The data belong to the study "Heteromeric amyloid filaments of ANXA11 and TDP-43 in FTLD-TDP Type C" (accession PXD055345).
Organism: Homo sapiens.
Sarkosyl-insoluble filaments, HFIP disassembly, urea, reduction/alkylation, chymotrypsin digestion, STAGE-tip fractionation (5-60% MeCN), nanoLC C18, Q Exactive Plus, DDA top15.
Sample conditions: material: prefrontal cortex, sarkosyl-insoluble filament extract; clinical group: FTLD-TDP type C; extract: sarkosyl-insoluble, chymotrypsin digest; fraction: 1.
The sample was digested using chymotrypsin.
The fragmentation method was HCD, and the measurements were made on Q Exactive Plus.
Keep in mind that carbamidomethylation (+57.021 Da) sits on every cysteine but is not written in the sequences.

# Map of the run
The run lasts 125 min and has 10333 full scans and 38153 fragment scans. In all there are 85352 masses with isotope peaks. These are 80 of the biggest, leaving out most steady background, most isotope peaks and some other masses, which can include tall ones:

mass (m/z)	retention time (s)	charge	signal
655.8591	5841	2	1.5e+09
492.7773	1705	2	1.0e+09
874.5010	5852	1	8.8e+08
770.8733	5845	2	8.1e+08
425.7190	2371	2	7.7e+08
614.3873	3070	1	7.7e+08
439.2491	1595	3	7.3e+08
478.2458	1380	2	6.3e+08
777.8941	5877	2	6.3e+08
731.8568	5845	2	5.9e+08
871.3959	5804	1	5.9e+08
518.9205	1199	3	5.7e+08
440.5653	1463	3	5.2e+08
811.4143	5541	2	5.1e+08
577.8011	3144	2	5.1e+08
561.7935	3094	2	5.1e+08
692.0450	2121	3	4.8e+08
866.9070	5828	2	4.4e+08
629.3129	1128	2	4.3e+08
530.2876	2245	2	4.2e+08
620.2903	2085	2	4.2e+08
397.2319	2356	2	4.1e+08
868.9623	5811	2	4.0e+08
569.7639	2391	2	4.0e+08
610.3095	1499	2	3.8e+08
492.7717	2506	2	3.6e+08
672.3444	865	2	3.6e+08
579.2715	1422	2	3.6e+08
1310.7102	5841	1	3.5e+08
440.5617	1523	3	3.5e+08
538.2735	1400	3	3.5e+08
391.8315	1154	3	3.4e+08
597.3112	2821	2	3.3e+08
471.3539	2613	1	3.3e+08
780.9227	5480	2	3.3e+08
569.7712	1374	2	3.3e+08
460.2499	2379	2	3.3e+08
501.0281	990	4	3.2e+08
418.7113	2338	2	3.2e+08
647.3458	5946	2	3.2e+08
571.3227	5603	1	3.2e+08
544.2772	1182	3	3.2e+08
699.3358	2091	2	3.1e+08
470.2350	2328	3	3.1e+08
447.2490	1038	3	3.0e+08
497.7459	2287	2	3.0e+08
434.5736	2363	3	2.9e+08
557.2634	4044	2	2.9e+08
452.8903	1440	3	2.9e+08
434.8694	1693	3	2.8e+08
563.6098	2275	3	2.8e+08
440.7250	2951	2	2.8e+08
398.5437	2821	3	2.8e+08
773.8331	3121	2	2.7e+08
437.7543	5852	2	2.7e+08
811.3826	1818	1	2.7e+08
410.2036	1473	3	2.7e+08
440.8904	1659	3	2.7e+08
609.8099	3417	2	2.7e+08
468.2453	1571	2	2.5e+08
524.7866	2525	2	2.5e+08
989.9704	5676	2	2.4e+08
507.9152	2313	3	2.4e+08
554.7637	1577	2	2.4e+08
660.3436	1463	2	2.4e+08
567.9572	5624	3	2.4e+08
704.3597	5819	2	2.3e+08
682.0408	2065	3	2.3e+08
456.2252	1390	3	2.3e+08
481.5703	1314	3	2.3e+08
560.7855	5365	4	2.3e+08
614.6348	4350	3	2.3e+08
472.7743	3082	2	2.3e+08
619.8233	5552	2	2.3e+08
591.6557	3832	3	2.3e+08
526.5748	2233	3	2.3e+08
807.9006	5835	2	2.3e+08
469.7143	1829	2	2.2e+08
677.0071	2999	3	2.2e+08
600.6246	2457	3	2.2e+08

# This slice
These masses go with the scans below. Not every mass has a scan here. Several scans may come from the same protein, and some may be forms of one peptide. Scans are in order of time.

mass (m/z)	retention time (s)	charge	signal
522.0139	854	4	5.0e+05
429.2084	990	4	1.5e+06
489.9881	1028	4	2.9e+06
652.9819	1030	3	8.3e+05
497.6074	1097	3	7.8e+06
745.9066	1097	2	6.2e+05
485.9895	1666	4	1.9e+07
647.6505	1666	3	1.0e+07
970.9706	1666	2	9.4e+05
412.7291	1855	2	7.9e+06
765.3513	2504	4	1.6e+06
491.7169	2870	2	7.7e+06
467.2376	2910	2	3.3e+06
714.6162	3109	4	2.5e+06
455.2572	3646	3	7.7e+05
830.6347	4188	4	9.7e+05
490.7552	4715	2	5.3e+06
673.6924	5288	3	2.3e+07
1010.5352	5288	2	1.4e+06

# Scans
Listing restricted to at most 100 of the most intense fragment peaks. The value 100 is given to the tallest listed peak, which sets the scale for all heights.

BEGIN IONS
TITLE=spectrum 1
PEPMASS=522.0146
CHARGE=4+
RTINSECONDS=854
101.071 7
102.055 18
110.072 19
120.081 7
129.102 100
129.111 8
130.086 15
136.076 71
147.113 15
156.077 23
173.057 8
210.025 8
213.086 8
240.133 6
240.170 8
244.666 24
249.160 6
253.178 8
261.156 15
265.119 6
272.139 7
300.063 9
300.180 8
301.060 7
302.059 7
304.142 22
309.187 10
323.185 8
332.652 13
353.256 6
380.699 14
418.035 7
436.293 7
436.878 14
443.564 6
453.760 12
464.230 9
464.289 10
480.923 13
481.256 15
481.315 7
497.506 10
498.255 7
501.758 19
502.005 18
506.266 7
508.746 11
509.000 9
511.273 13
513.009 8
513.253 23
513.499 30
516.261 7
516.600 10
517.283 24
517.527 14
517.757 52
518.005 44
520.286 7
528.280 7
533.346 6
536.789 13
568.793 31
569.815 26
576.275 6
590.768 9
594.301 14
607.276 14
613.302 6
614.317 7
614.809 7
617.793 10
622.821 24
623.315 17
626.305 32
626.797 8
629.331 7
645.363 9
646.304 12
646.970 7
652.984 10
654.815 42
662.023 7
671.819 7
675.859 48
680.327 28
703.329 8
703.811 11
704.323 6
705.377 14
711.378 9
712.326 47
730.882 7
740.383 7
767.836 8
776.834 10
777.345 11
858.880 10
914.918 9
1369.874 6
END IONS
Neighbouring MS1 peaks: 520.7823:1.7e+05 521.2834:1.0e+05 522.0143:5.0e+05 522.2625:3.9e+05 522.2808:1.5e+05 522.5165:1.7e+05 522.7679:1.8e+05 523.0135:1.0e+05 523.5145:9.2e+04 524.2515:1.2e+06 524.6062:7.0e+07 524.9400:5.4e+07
First choice: KKIYEDGDDDM[Oxidation]KRTINK (99%)
Peak identities: 147.113 is y1, 261.156 is y2, 453.760 is y7^2+, 511.273 is y8^2+, 568.793 is y9^2+, 626.305 is y10^2+, 654.815 is y11^2+, 436.878 is y11^3+, 712.326 is y12^2+, 776.834 is y13^2+, 914.918 is y15^2+, 652.984 is y16^3+, 129.102 is b2^2+, 533.346 is b4, 646.970 is b16^3+, 130.086 is y1-NH3, 536.789 is y9-CH4SO^2+, 594.301 is y10-CH4SO^2+, 617.793 is y10-NH3^2+, 646.304 is y11-NH3^2+, 680.327 is y12-CH4SO^2+, 703.329 is y12-H2O^2+, 703.811 is y12-NH3^2+, 767.836 is y13-H2O^2+, 240.170 is b2-NH3, 353.256 is b3-NH3, 645.363 is b5-NH3, 323.185 is b5-NH3^2+, 380.699 is b6-NH3^2+, 517.757 is parent-NH3^4+, 173.057 is int(DG), 102.055 is E immonium, 136.076 is Y immonium, 518.005 is parent-NH3^4+ M+1

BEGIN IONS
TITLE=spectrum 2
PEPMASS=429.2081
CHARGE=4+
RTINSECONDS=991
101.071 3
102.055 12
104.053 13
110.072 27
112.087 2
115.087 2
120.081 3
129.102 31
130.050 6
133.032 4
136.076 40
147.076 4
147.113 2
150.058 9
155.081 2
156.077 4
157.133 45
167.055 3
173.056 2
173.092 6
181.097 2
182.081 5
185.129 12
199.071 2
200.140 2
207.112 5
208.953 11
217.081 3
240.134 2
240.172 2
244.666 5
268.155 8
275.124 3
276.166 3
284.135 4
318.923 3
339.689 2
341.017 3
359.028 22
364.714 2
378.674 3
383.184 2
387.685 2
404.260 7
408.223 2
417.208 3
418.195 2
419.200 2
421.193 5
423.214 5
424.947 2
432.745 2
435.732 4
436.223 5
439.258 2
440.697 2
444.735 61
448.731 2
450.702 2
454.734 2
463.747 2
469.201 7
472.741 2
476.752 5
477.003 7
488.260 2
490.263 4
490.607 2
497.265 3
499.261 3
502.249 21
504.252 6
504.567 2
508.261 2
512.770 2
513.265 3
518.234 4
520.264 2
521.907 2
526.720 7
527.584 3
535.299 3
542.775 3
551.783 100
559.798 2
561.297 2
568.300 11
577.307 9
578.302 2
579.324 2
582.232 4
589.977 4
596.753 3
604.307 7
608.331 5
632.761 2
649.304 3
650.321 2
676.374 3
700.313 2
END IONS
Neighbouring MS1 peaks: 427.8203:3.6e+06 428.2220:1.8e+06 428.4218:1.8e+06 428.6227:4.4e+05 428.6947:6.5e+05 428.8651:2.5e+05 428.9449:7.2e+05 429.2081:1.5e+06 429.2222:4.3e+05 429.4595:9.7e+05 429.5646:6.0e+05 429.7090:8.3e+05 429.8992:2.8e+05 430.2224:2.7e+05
Compared with scan 1, the neutral mass is about 371.23 Da lighter. Recurring here: that scan's b2^2+. Shifted by that mass, divided by the ion's charge: that scan's y7^2+ to 268.155 (y4^2+ here), y9^2+ to 383.184 (y6^2+ here), y10^2+ to 440.697 (y7^2+ here), y11^2+ to 469.201 (y8^2+ here), y12^2+ to 526.720 (y9^2+ here).
First choice: KKIYEDGDDDMKRT (99%)
Peak identities: 276.166 is y2, 404.260 is y3, 535.299 is y4, 268.155 is y4^2+, 650.321 is y5, 383.184 is y6^2+, 440.697 is y7^2+, 469.201 is y8^2+, 526.720 is y9^2+, 129.102 is b2^2+, 102.055 is y1-H2O, 582.232 is y10-H2O^2+, 240.172 is b2-NH3, 424.947 is parent-NH3^4+, 104.053 is M immonium, 112.087 is R-NH3 immonium, 136.076 is Y immonium

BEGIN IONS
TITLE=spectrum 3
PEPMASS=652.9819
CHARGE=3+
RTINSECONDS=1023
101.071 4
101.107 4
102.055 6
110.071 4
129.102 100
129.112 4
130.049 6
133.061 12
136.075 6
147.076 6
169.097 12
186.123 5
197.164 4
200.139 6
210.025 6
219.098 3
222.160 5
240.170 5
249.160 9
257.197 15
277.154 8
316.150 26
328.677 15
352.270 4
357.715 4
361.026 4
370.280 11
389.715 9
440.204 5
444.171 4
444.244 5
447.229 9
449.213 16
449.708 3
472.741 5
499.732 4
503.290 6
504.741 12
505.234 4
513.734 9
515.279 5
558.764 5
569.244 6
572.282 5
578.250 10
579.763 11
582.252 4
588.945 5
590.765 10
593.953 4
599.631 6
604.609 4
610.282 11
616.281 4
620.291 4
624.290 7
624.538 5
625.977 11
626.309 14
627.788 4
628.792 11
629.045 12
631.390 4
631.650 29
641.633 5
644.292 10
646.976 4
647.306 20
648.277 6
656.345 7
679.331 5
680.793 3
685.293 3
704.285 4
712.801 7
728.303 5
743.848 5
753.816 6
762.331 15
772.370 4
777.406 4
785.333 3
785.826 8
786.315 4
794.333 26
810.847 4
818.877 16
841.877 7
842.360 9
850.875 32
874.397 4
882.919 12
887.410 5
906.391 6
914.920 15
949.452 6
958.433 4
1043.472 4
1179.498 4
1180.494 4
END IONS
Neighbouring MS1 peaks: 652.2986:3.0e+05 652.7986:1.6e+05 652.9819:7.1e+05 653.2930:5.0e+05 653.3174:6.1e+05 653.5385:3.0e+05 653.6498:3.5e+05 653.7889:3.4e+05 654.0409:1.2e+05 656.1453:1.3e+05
Compared with scan 1, the neutral mass is about 128.11 Da lighter. The peaks in common include that scan's b2^2+. Shifted by that mass, divided by the ion's charge: that scan's y7^2+ to 389.715 (y6^2+ here), y8^2+ to 447.229 (y7^2+ here), y9^2+ to 504.741 (y8^2+ here), y11^2+ to 590.765 (y10^2+ here), y12^2+ to 648.277 (y11^2+ here).
First choice: KKIYEDGDDDM[Oxidation]KRTIN (99%)
Peak identities: 133.061 is y1, 503.290 is y4, 631.390 is y5, 389.715 is y6^2+, 447.229 is y7^2+, 504.741 is y8^2+, 590.765 is y10^2+, 648.277 is y11^2+, 712.801 is y12^2+, 794.333 is y13^2+, 850.875 is y14^2+, 914.920 is y15^2+, 610.282 is y15^3+, 257.197 is b2, 129.102 is b2^2+, 370.280 is b3, 777.406 is b6, 949.452 is b8, 1179.498 is b10, 357.715 is y6-CH4SO^2+, 472.741 is y8-CH4SO^2+, 558.764 is y10-CH4SO^2+, 582.252 is y10-NH3^2+, 616.281 is y11-CH4SO^2+, 704.285 is y12-NH3^2+, 762.331 is y13-CH4SO^2+, 785.333 is y13-H2O^2+, 785.826 is y13-NH3^2+, 818.877 is y14-CH4SO^2+, 841.877 is y14-H2O^2+, 842.360 is y14-NH3^2+, 882.919 is y15-CH4SO^2+, 240.170 is b2-NH3, 352.270 is b3-H2O, 101.107 is a1, 631.650 is parent-CH4SO^3+, 646.976 is parent-H2O^3+, 647.306 is parent-NH3^3+, 249.160 is int(IY-CO), 277.154 is int(IY), 102.055 is E immonium, 129.112 is R immonium, 136.075 is Y immonium, 1180.494 is b10 M+1

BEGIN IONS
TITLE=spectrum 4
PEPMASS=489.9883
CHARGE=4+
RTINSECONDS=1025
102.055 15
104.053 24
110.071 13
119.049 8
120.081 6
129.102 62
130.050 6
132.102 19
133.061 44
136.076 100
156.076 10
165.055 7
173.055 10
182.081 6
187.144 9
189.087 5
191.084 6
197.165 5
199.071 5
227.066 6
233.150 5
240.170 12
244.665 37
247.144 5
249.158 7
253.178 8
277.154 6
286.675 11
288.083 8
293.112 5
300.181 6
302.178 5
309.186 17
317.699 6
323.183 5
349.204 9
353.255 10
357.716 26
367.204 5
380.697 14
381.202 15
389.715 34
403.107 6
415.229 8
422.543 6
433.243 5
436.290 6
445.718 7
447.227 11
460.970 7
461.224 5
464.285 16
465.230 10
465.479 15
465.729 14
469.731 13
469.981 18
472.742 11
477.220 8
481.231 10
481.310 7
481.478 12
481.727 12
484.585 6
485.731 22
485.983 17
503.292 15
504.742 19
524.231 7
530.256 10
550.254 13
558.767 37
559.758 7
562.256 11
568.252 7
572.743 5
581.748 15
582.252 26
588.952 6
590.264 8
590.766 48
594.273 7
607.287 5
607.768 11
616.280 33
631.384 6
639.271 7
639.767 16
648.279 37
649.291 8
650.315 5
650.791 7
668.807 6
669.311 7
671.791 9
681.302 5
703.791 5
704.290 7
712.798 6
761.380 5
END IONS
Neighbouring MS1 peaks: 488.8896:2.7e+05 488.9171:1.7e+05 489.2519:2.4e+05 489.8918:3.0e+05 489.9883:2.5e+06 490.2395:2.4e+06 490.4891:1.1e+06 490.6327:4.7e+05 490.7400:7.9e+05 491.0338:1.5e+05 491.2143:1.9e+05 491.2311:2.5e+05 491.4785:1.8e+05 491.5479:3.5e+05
Same neutral mass as scan 3, in a different charge state and at about the same time. Shared peaks include that scan's y4, y5, y6^2+, y7^2+, y8^2+, y10^2+, y11^2+ and y12^2+.
First choice: KKIYEDGDDDM[Oxidation]KRTIN (99%)
Peak identities: 133.061 is y1, 503.292 is y4, 631.384 is y5, 389.715 is y6^2+, 447.227 is y7^2+, 504.742 is y8^2+, 562.256 is y9^2+, 590.766 is y10^2+, 648.279 is y11^2+, 712.798 is y12^2+, 129.102 is b2^2+, 590.264 is b10^2+, 357.716 is y6-CH4SO^2+, 381.202 is y6-NH3^2+, 415.229 is y7-CH4SO^2+, 472.742 is y8-CH4SO^2+, 530.256 is y9-CH4SO^2+, 558.767 is y10-CH4SO^2+, 582.252 is y10-NH3^2+, 616.280 is y11-CH4SO^2+, 639.271 is y11-H2O^2+, 639.767 is y11-NH3^2+, 703.791 is y12-H2O^2+, 704.290 is y12-NH3^2+, 240.170 is b2-NH3, 353.255 is b3-NH3, 323.183 is b5-NH3^2+, 380.697 is b6-NH3^2+, 524.231 is b9-NH3^2+, 581.748 is b10-NH3^2+, 485.731 is parent-NH3^4+, 173.055 is int(DG), 249.158 is int(IY-CO), 277.154 is int(IY), 288.083 is int(DGD), 293.112 is int(YE), 403.107 is int(DGDD), 102.055 is E immonium, 104.053 is M immonium, 136.076 is Y immonium, 485.983 is parent-NH3^4+ M+1

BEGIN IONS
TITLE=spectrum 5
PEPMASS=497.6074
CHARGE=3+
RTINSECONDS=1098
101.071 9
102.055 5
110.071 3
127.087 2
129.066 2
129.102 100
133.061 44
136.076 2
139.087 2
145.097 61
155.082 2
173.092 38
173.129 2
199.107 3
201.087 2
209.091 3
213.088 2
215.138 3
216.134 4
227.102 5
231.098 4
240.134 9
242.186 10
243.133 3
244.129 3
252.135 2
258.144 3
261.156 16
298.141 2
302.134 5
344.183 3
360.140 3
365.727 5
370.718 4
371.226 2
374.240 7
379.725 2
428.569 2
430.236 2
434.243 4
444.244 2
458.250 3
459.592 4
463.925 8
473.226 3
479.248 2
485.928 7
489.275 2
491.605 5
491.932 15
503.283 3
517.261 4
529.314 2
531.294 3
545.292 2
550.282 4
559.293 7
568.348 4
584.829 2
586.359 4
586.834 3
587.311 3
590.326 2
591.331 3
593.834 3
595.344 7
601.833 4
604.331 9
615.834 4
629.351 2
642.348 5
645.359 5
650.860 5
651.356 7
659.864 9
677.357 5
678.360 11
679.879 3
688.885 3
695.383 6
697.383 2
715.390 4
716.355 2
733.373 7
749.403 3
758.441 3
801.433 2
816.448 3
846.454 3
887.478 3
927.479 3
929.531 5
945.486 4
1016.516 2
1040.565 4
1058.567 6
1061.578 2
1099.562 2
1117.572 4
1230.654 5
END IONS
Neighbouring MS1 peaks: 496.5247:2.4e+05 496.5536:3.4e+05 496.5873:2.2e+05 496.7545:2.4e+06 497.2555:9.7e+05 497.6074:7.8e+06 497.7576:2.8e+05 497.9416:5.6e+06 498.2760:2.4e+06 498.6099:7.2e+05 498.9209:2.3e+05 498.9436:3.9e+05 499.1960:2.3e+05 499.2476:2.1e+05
First choice: TAEKSKIETEIKN (99%)
Peak identities: 133.061 is y1, 261.156 is y2, 374.240 is y3, 503.283 is y4, 604.331 is y5, 733.373 is y6, 846.454 is y7, 1061.578 is y9, 531.294 is y9^2+, 595.344 is y10^2+, 659.864 is y11^2+, 695.383 is y12^2+, 463.925 is y12^3+, 173.092 is b2, 302.134 is b3, 517.261 is b5, 645.359 is b6, 758.441 is b7, 379.725 is b7^2+, 887.478 is b8, 444.244 is b8^2+, 1117.572 is b10, 559.293 is b10^2+, 1230.654 is b11, 615.834 is b11^2+, 679.879 is b12^2+, 244.129 is y2-NH3, 586.834 is y10-NH3^2+, 650.860 is y11-H2O^2+, 651.356 is y11-NH3^2+, 155.082 is b2-H2O, 370.718 is b7-H2O^2+, 1099.562 is b10-H2O, 550.282 is b10-H2O^2+, 145.097 is a2, 491.605 is parent-H2O^3+, 491.932 is parent-NH3^3+, 201.087 is int(AE), 213.088 is int(ET-H2O), 215.138 is int(IE-CO), 216.134 is int(KS), 231.098 is int(ET), 240.134 is int(EK-H2O), 242.186 is int(KI), 243.133 is int(IE), 258.144 is int(EK), 344.183 is int(IET), 360.140 is int(ETE), 371.226 is int(KIE), 473.226 is int(IETE), 102.055 is E immonium

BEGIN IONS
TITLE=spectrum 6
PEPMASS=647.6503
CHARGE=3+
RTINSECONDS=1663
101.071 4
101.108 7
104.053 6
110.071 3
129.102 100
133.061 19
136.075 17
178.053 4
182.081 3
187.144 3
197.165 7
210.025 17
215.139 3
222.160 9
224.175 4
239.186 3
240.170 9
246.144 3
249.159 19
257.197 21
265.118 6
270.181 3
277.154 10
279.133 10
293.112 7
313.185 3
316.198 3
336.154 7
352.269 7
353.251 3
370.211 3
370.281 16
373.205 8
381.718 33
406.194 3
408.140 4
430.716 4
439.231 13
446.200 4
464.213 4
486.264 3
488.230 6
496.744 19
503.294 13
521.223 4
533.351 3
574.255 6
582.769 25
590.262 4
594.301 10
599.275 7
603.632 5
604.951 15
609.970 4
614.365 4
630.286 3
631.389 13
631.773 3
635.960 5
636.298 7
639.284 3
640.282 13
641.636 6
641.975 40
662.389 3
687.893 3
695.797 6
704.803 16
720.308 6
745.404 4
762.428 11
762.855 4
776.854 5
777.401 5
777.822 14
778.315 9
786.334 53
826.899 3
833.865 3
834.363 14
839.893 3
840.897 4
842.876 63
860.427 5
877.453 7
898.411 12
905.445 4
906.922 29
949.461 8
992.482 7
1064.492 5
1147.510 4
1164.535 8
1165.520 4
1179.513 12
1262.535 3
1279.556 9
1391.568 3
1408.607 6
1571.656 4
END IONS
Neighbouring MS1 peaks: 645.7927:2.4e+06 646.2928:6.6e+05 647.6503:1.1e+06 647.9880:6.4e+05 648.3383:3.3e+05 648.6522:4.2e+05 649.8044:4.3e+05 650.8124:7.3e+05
Compared with scan 3, the neutral mass is about 15.99 Da lighter. Shared peaks include scan 3's b2, b2^2+, b3, b8, b10, y1, y4 and y5. Moved by the same mass, divided by the ion's charge: scan 3's y6^2+ to 381.718, y7^2+ to 439.231, y8^2+ to 496.744, y10^2+ to 582.769, y11^2+ to 640.282.
First choice: KKIYEDGDDDMKRTIN (99%)
Peak identities: 133.061 is y1, 246.144 is y2, 503.294 is y4, 631.389 is y5, 316.198 is y5^2+, 762.428 is y6, 381.718 is y6^2+, 877.453 is y7, 439.231 is y7^2+, 992.482 is y8, 496.744 is y8^2+, 1164.535 is y10, 582.769 is y10^2+, 1279.556 is y11, 640.282 is y11^2+, 1408.607 is y12, 704.803 is y12^2+, 1571.656 is y13, 786.334 is y13^2+, 842.876 is y14^2+, 906.922 is y15^2+, 604.951 is y15^3+, 257.197 is b2, 129.102 is b2^2+, 370.281 is b3, 662.389 is b5, 949.461 is b8, 1064.492 is b9, 1179.513 is b10, 590.262 is b10^2+, 486.264 is y4-NH3, 614.365 is y5-NH3, 745.404 is y6-NH3, 373.205 is y6-NH3^2+, 860.427 is y7-NH3, 430.716 is y7-NH3^2+, 488.230 is y8-NH3^2+, 1147.510 is y10-NH3, 574.255 is y10-NH3^2+, 1262.535 is y11-NH3, 631.773 is y11-NH3^2+, 1391.568 is y12-NH3, 695.797 is y12-H2O^2+, 777.822 is y13-NH3^2+, 833.865 is y14-H2O^2+, 834.363 is y14-NH3^2+, 898.411 is y15-NH3^2+, 239.186 is b2-H2O, 240.170 is b2-NH3, 352.269 is b3-H2O, 353.251 is b3-NH3, 839.893 is b14-NH3^2+, 101.108 is a1, 641.975 is parent-NH3^3+, 187.144 is int(TI-CO), 215.139 is int(TI), 249.159 is int(IY-CO), 265.118 is int(YE-CO), 277.154 is int(IY), 293.112 is int(YE), 406.194 is int(IYE), 408.140 is int(YED), 521.223 is int(IYED), 104.053 is M immonium, 136.075 is Y immonium

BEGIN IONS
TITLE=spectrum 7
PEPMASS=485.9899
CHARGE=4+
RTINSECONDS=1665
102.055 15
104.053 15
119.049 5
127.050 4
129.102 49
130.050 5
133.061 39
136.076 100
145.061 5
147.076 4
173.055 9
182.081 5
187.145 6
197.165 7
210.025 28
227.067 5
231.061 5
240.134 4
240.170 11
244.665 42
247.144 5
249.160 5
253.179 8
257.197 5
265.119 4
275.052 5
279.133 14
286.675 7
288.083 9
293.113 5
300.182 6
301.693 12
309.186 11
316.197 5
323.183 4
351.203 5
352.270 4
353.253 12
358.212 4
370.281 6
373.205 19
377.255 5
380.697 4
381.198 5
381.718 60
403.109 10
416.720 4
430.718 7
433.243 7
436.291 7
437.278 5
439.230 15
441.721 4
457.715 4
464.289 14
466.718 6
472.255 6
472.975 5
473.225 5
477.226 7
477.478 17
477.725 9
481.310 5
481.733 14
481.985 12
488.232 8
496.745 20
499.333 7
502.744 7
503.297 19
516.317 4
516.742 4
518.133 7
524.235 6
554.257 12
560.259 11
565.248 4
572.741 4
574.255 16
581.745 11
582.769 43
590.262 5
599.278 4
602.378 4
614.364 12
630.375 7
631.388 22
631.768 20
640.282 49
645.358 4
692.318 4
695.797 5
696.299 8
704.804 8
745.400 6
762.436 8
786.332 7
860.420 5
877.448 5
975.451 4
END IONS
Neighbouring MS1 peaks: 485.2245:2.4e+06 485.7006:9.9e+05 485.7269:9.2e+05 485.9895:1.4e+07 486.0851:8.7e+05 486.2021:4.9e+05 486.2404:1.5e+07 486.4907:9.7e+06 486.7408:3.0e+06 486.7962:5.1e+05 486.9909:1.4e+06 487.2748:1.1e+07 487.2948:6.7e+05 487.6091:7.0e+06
The same neutral mass as scan 6, at another charge and at about the same time. The peaks in common include scan 6's y6^2+, y7, y7^2+, y8^2+, y10^2+, y11^2+, y12^2+ and y13^2+.
First choice: KKIYEDGDDDMKRTIN (99%)
Peak identities: 133.061 is y1, 503.297 is y4, 631.388 is y5, 316.197 is y5^2+, 762.436 is y6, 381.718 is y6^2+, 877.448 is y7, 439.230 is y7^2+, 496.745 is y8^2+, 554.257 is y9^2+, 582.769 is y10^2+, 640.282 is y11^2+, 704.804 is y12^2+, 786.332 is y13^2+, 257.197 is b2, 129.102 is b2^2+, 370.281 is b3, 590.262 is b10^2+, 614.364 is y5-NH3, 745.400 is y6-NH3, 373.205 is y6-NH3^2+, 430.718 is y7-NH3^2+, 975.451 is y8-NH3, 488.232 is y8-NH3^2+, 574.255 is y10-NH3^2+, 631.768 is y11-NH3^2+, 695.797 is y12-H2O^2+, 240.170 is b2-NH3, 352.270 is b3-H2O, 353.253 is b3-NH3, 516.317 is b4-NH3, 645.358 is b5-NH3, 323.183 is b5-NH3^2+, 380.697 is b6-NH3^2+, 466.718 is b8-NH3^2+, 524.235 is b9-NH3^2+, 581.745 is b10-NH3^2+, 481.733 is parent-NH3^4+, 145.061 is int(DG-CO), 173.055 is int(DG), 231.061 is int(DD), 265.119 is int(YE-CO), 288.083 is int(DGD), 293.113 is int(YE), 403.109 is int(DGDD), 499.333 is int(KRTI), 102.055 is E immonium, 104.053 is M immonium, 136.076 is Y immonium, 481.985 is parent-NH3^4+ M+1, 696.299 is y12-H2O^2+ M+1

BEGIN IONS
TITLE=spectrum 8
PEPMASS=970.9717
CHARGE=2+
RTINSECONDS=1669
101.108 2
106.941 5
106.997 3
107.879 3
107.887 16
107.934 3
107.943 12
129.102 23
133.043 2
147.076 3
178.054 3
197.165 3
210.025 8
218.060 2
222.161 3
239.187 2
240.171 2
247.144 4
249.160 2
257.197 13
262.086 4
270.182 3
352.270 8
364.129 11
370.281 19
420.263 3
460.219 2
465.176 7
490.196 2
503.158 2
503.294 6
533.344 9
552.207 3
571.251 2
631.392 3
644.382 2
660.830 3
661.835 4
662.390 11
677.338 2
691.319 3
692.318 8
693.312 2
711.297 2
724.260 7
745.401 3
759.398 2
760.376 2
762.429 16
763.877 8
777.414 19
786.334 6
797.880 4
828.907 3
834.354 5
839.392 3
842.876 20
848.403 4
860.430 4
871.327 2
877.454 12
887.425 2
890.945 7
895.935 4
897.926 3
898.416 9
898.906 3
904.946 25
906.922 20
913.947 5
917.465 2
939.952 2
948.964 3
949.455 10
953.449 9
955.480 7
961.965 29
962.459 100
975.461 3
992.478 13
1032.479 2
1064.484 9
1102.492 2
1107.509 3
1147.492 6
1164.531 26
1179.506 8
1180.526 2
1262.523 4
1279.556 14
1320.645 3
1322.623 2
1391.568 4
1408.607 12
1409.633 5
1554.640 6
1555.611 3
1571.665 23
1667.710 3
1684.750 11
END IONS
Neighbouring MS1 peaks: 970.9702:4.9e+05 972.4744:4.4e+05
Same neutral mass as scan 6, in a different charge state and at about the same time. The peaks in common include that scan's y8, y10, y11, y12, y13, y13^2+, y14^2+ and y15^2+.
First choice: KKIYEDGDDDMKRTIN (99%)
Peak identities: 503.294 is y4, 631.392 is y5, 762.429 is y6, 877.454 is y7, 992.478 is y8, 1107.509 is y9, 1164.531 is y10, 1279.556 is y11, 1408.607 is y12, 1571.665 is y13, 786.334 is y13^2+, 1684.750 is y14, 842.876 is y14^2+, 906.922 is y15^2+, 257.197 is b2, 370.281 is b3, 533.344 is b4, 662.390 is b5, 777.414 is b6, 949.455 is b8, 1064.484 is b9, 1179.506 is b10, 797.880 is b13^2+, 848.403 is b14^2+, 904.946 is b15^2+, 745.401 is y6-NH3, 860.430 is y7-NH3, 975.461 is y8-NH3, 1262.523 is y11-NH3, 1391.568 is y12-NH3, 1554.640 is y13-NH3, 1667.710 is y14-NH3, 897.926 is y15-H2O^2+, 898.416 is y15-NH3^2+, 239.187 is b2-H2O, 240.171 is b2-NH3, 352.270 is b3-H2O, 644.382 is b5-H2O, 759.398 is b6-H2O, 839.392 is b14-H2O^2+, 895.935 is b15-H2O^2+, 101.108 is a1, 961.965 is parent-H2O^2+, 962.459 is parent-NH3^2+, 490.196 is int(DDMK)

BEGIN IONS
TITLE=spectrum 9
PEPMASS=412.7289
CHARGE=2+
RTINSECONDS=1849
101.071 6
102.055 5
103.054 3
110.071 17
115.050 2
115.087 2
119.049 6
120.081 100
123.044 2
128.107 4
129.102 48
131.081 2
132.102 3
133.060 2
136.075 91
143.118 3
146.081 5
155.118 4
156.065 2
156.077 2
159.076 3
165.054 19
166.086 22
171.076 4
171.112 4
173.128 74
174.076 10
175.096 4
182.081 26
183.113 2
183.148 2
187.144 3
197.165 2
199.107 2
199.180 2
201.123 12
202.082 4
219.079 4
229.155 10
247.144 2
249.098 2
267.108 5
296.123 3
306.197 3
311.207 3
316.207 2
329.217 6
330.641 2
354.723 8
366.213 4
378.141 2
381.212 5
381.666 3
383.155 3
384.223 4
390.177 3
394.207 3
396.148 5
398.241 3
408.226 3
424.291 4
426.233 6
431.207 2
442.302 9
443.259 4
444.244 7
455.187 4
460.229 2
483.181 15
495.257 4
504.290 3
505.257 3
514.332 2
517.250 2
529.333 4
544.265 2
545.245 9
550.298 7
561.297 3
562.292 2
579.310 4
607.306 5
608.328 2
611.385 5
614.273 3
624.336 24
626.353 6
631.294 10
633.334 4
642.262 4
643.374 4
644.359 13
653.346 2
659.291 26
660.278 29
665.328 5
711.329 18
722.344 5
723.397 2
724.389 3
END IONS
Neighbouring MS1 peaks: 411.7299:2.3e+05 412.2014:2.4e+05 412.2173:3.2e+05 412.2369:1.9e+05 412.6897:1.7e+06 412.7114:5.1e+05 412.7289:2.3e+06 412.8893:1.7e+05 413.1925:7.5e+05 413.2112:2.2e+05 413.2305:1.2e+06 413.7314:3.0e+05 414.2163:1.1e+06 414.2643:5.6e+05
First choice: TVKISNY (99%)
Peak identities: 182.081 is y1, 296.123 is y2, 383.155 is y3, 624.336 is y5, 723.397 is y6, 201.123 is b2, 329.217 is b3, 442.302 is b4, 529.333 is b5, 643.374 is b6, 607.306 is y5-NH3, 183.113 is b2-H2O, 311.207 is b3-H2O, 424.291 is b4-H2O, 626.353 is b6-NH3, 173.128 is a2, 443.259 is int(KISN), 136.075 is Y immonium

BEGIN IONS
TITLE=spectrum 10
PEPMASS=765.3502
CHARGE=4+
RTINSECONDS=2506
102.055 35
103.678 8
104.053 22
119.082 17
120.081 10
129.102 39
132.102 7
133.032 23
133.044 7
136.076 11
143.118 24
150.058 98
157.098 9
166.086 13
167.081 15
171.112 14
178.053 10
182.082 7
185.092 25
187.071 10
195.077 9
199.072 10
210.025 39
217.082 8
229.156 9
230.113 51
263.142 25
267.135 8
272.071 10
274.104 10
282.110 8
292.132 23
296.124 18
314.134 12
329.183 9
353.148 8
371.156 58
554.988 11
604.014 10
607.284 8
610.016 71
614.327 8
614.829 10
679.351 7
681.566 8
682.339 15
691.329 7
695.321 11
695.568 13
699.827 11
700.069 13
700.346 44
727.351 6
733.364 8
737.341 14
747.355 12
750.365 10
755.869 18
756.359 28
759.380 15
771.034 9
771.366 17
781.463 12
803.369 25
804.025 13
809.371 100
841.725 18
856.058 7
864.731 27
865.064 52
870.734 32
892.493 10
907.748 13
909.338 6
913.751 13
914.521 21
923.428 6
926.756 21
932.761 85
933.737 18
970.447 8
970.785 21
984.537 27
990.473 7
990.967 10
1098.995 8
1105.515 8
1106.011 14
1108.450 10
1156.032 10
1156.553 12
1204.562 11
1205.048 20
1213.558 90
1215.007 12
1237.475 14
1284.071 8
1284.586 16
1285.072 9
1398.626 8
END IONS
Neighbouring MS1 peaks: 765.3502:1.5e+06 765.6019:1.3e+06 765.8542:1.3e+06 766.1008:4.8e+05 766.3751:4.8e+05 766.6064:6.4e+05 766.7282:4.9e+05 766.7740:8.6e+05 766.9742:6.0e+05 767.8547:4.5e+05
First choice: TQVEKECKEKEKPSYDTETDPSEGLM (90%)
Peak identities: 150.058 is y1, 263.142 is y2, 230.113 is b2, 329.183 is b3, 759.380 is b12^2+, 990.473 is b16^2+, 1105.515 is b18^2+, 737.341 is b18^3+, 1156.032 is b19^2+, 771.034 is b19^3+, 1213.558 is b20^2+, 809.371 is b20^3+, 841.725 is b21^3+, 870.734 is b22^3+, 913.751 is b23^3+, 1398.626 is b24^2+, 932.761 is b24^3+, 970.447 is b25^3+, 1204.562 is b20-H2O^2+, 1205.048 is b20-NH3^2+, 274.104 is int(SEG), 296.124 is int(TDP-H2O), 314.134 is int(TDP), 371.156 is int(PSEG), 102.055 is E immonium, 104.053 is M immonium, 133.044 is C(cam) immonium, 136.076 is Y immonium, 771.366 is b19^3+ M+1, 970.785 is b25^3+ M+1, 990.967 is b16^2+ M+1, 1106.011 is b18^2+ M+1

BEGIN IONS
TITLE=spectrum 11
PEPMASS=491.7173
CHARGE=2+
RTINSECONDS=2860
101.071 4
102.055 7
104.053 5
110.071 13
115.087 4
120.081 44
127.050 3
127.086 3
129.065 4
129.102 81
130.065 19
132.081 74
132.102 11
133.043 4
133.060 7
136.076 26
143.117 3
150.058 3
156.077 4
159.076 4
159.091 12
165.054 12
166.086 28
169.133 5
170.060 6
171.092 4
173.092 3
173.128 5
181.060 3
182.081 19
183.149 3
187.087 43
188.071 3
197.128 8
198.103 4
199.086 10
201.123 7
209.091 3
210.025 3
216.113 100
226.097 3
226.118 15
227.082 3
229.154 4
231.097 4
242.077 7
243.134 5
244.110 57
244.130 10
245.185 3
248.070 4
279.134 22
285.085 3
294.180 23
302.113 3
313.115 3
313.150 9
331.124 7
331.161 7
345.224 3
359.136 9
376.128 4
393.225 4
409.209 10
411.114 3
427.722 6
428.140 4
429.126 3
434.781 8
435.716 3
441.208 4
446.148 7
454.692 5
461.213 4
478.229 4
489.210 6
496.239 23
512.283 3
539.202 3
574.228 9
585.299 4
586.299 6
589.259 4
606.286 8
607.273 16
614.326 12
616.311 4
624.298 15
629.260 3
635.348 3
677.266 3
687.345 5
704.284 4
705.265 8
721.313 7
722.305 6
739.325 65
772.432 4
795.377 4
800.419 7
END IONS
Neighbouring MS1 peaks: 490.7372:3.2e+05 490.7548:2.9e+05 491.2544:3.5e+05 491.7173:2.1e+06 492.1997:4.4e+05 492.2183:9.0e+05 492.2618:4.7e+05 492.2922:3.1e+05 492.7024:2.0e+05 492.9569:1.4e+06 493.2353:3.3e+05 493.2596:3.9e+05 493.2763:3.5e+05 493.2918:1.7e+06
First choice: GWDQSDKF (99%)
Peak identities: 166.086 is y1, 294.180 is y2, 409.209 is y3, 496.239 is y4, 624.298 is y5, 739.325 is y6, 244.110 is b2, 359.136 is b3, 574.228 is b5, 478.229 is y4-H2O, 606.286 is y5-H2O, 607.273 is y5-NH3, 721.313 is y6-H2O, 722.305 is y6-NH3, 454.692 is y7-NH3^2+, 226.097 is b2-H2O, 216.113 is a2, 244.130 is int(DK), 302.113 is int(WD), 313.115 is int(DQS-H2O), 313.150 is int(SDK-H2O), 331.124 is int(DQS), 331.161 is int(SDK), 446.148 is int(DQSD), 101.071 is Q immonium, 120.081 is F immonium, 159.091 is W immonium

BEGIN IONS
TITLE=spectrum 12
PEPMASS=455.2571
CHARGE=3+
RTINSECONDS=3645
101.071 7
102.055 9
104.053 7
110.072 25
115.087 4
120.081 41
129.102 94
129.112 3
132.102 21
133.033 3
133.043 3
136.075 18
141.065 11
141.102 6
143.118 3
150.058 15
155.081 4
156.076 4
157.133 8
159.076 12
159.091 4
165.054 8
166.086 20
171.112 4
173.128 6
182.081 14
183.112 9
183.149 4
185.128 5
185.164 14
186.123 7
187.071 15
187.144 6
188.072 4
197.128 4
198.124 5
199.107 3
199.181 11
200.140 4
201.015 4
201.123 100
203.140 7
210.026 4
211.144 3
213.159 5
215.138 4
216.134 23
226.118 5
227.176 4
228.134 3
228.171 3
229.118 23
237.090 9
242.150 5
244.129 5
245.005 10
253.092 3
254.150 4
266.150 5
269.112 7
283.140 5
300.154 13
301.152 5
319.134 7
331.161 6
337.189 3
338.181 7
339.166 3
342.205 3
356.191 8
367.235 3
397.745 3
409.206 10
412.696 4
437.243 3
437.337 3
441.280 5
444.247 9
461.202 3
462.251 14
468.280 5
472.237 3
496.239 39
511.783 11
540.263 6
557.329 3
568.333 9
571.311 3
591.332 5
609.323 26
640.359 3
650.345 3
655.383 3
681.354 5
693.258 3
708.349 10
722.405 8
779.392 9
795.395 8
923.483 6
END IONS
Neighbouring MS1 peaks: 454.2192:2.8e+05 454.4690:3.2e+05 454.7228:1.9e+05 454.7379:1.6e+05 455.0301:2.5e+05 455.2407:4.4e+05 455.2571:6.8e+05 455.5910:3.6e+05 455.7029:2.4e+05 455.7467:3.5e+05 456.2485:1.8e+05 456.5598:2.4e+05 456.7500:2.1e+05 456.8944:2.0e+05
First choice: DLLVKNLNGKSY (99%)
Peak identities: 182.081 is y1, 269.112 is y2, 199.107 is y3^2+, 681.354 is y6, 795.395 is y7, 923.483 is y8, 462.251 is y8^2+, 511.783 is y9^2+, 568.333 is y10^2+, 229.118 is b2, 342.205 is b3, 201.123 is a2, 136.075 is Y immonium
Likely co-fragmented peptide: ADIISKDF [z=2] - 166.086 is y1, 187.071 is b2, 300.154 is b3, 409.206 is y3, 496.239 is y4, 609.323 is y5, 722.405 is y6

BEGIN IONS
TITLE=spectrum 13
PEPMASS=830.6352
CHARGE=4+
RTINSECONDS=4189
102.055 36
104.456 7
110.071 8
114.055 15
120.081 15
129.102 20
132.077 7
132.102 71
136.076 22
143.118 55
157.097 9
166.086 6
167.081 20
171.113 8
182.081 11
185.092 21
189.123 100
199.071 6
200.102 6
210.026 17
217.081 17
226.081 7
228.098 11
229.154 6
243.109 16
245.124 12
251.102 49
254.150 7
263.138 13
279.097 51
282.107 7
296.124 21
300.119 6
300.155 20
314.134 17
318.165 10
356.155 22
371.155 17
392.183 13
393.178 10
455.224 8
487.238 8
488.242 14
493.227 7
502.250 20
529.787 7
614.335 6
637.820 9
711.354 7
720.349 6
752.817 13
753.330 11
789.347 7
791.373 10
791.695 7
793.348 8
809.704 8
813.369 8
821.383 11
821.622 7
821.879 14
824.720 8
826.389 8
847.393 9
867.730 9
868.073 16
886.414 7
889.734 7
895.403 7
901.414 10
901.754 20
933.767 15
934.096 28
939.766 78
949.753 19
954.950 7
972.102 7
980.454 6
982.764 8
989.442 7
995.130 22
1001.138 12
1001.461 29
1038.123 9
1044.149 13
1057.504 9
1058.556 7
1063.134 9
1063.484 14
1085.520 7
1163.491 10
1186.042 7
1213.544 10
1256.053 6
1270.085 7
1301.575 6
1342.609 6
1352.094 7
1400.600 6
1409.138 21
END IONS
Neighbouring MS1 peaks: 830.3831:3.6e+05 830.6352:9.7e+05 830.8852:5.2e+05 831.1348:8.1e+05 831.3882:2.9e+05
First choice: DYLTQVEKECKEKEKPSYDTETDPSEGL picked at isotope +1 (99%)
Peak identities: 132.102 is y1, 189.123 is y2, 318.165 is y3, 502.250 is y5, 279.097 is b2, 392.183 is b3, 493.227 is b4, 720.349 is b6, 826.389 is b13^2+, 1186.042 is b19^2+, 824.720 is b20^3+, 867.730 is b21^3+, 901.414 is b22^3+, 1409.138 is b23^2+, 939.766 is b23^3+, 972.102 is b24^3+, 1001.138 is b25^3+, 1044.149 is b26^3+, 1063.134 is b27^3+, 171.113 is y2-H2O, 300.155 is y3-H2O, 1342.609 is b22-H2O^2+, 251.102 is a2, 282.107 is int(DPS-H2O), 296.124 is int(TDP-H2O), 300.119 is int(DPS), 314.134 is int(TDP), 371.155 is int(PSEG), 102.055 is E immonium, 136.076 is Y immonium, 901.754 is b22^3+ M+1

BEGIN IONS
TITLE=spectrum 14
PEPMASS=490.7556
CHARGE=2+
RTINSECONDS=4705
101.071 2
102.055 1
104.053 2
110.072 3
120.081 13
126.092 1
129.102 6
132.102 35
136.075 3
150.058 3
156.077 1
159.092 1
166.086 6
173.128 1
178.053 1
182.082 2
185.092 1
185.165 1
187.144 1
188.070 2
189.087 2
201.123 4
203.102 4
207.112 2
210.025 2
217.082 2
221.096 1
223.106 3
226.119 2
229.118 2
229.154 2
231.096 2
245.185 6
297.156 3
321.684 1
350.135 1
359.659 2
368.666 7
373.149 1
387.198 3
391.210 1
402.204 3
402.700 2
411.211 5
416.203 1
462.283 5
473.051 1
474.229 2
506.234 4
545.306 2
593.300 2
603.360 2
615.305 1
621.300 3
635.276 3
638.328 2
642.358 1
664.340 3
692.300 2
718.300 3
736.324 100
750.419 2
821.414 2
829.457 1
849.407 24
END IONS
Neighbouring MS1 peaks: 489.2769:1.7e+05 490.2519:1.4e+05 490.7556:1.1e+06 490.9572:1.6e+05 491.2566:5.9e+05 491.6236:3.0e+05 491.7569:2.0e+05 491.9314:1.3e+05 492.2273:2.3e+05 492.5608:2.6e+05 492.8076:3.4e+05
First choice: TERSFDLL (99%)
Peak identities: 132.102 is y1, 245.185 is y2, 750.419 is y6, 231.096 is b2, 387.198 is b3, 474.229 is b4, 621.300 is b5, 736.324 is b6, 368.666 is b6^2+, 849.407 is b7, 359.659 is b6-H2O^2+, 416.203 is b7-H2O^2+, 203.102 is a2, 593.300 is a5, 821.414 is a7, 201.123 is int(DL-CO), 229.118 is int(DL), 350.135 is int(SFD), 391.210 is int(RSF), 506.234 is int(RSFD), 102.055 is E immonium, 120.081 is F immonium

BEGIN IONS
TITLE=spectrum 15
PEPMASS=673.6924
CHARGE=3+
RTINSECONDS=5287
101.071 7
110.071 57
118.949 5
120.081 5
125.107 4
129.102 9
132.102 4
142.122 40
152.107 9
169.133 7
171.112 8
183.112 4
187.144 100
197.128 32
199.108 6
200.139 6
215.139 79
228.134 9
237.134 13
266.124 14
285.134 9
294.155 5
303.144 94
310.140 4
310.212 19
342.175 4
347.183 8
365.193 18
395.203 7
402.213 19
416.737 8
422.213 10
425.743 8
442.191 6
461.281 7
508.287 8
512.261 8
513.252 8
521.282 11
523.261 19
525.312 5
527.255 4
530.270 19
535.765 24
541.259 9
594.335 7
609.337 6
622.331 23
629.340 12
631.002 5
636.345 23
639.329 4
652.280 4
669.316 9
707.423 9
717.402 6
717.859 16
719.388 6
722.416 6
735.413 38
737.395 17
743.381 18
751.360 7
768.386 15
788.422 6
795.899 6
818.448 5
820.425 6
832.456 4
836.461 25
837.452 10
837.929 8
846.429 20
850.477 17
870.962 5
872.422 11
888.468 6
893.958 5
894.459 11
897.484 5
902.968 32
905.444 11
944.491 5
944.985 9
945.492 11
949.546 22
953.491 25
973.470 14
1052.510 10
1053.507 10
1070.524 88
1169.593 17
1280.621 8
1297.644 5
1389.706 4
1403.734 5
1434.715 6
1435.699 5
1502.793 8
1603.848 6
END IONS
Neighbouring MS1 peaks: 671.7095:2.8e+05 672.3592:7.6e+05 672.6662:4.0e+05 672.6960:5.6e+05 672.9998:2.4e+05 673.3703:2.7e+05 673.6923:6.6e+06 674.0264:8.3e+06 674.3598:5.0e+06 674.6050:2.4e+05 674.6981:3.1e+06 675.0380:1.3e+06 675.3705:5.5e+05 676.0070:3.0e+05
First choice: ITLTGVHQVPTENVQVHF (99%)
Peak identities: 303.144 is y2, 402.213 is y3, 530.270 is y4, 629.340 is y5, 743.381 is y6, 872.422 is y7, 973.470 is y8, 1070.524 is y9, 535.765 is y9^2+, 1169.593 is y10, 1297.644 is y11, 1434.715 is y12, 717.859 is y12^2+, 795.899 is y14^2+, 846.429 is y15^2+, 902.968 is y16^2+, 953.491 is y17^2+, 215.139 is b2, 722.416 is b7, 850.477 is b8, 425.743 is b8^2+, 949.546 is b9, 285.134 is y2-H2O, 512.261 is y4-H2O, 1052.510 is y9-H2O, 1053.507 is y9-NH3, 527.255 is y9-NH3^2+, 1280.621 is y11-NH3, 893.958 is y16-H2O^2+, 894.459 is y16-NH3^2+, 944.491 is y17-H2O^2+, 944.985 is y17-NH3^2+, 197.128 is b2-H2O, 310.212 is b3-H2O, 416.737 is b8-H2O^2+, 187.144 is a2, 171.112 is int(PT-CO), 199.108 is int(PT), 200.139 is int(QV-CO), 228.134 is int(QV), 237.134 is int(VH), 266.124 is int(HQ), 294.155 is int(GVH), 342.175 is int(NVQ), 365.193 is int(VHQ), 395.203 is int(TGVH), 422.213 is int(GVHQ), 442.191 is int(PTEN), 541.259 is int(PTENV), 669.316 is int(PTENVQ), 101.071 is Q immonium, 110.071 is H immonium, 120.081 is F immonium, 945.492 is y17-NH3^2+ M+1

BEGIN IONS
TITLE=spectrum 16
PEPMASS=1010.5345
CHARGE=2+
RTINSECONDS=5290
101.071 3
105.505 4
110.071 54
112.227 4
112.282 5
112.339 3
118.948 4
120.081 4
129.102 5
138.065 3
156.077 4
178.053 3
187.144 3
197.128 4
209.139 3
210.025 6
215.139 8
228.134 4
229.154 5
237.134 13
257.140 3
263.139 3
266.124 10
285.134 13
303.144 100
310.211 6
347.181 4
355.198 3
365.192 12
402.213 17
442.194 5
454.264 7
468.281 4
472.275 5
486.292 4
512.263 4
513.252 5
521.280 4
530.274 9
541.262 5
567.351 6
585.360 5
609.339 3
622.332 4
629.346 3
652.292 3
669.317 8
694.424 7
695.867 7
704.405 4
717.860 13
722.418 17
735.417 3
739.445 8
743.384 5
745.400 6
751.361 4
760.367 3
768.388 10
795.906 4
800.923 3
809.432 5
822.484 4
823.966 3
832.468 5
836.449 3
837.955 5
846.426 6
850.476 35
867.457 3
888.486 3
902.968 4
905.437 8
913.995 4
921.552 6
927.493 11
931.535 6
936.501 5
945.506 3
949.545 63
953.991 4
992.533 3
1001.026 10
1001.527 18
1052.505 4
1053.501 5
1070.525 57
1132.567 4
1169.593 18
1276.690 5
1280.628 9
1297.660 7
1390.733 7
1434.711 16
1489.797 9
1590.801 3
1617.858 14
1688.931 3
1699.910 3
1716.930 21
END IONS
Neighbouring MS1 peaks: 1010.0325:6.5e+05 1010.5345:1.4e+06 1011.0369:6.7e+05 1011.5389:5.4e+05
First choice: ITLTGVHQVPTENVQVHF picked at isotope +1 (99%)
Peak identities: 303.144 is y2, 402.213 is y3, 530.274 is y4, 629.346 is y5, 743.384 is y6, 1070.525 is y9, 1169.593 is y10, 1297.660 is y11, 1434.711 is y12, 717.860 is y12^2+, 1590.801 is y14, 795.906 is y14^2+, 846.426 is y15^2+, 902.968 is y16^2+, 215.139 is b2, 486.292 is b5, 585.360 is b6, 722.418 is b7, 850.476 is b8, 949.545 is b9, 1276.690 is b12, 1390.733 is b13, 695.867 is b13^2+, 1489.797 is b14, 745.400 is b14^2+, 1617.858 is b15, 809.432 is b15^2+, 1716.930 is b16, 927.493 is b17^2+, 285.134 is y2-H2O, 512.263 is y4-H2O, 1052.505 is y9-H2O, 1053.501 is y9-NH3, 1280.628 is y11-NH3, 197.128 is b2-H2O, 310.211 is b3-H2O, 468.281 is b5-H2O, 567.351 is b6-H2O, 704.405 is b7-H2O, 832.468 is b8-H2O, 931.535 is b9-H2O, 800.923 is b15-NH3^2+, 1699.910 is b16-NH3, 187.144 is a2, 694.424 is a7, 822.484 is a8, 921.552 is a9, 1688.931 is a16, 1001.026 is parent-H2O^2+, 1001.527 is parent-NH3^2+, 209.139 is int(VH-CO), 228.134 is int(QV), 237.134 is int(VH), 266.124 is int(HQ), 365.192 is int(VHQ), 442.194 is int(PTEN), 541.262 is int(PTENV), 669.317 is int(PTENVQ), 101.071 is Q immonium, 110.071 is H immonium, 120.081 is F immonium

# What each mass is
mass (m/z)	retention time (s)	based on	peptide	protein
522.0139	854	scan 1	KKIYEDGDDDM[Oxidation]KRTINK	CACYBP
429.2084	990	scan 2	KKIYEDGDDDMKRT	CACYBP
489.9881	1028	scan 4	KKIYEDGDDDM[Oxidation]KRTIN	CACYBP
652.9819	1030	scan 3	KKIYEDGDDDM[Oxidation]KRTIN	CACYBP
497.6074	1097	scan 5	TAEKSKIETEIKN	CACYBP
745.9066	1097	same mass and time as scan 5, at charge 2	TAEKSKIETEIKN	CACYBP
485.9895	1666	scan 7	KKIYEDGDDDMKRTIN	CACYBP
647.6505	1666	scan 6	KKIYEDGDDDMKRTIN	CACYBP
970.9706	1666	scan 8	KKIYEDGDDDMKRTIN	CACYBP
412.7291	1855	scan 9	TVKISNY	CACYBP
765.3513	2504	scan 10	TQVEKECKEKEKPSYDTETDPSEGLM	CACYBP
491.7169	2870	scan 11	GWDQSDKF	CACYBP
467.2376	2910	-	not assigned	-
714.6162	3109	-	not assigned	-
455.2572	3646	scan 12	DLLVKNLNGKSY	CACYBP
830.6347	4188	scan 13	DYLTQVEKECKEKEKPSYDTETDPSEGL picked at isotope +1	CACYBP
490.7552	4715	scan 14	TERSFDLL	CACYBP
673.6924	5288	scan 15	ITLTGVHQVPTENVQVHF	CACYBP
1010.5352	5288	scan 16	ITLTGVHQVPTENVQVHF picked at isotope +1	CACYBP

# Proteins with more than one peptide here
- Scans 1, 2, 3, 4, 5, 6, 7, 8, 9, 10, 11, 12, 13, 14, 15 and 16: 11 peptides of Calcyclin-binding protein (CACYBP, Q9HB71). These scans cover residues 30-42, 72-86, 91-125, 164-192 and 196-212 of its 228 residues.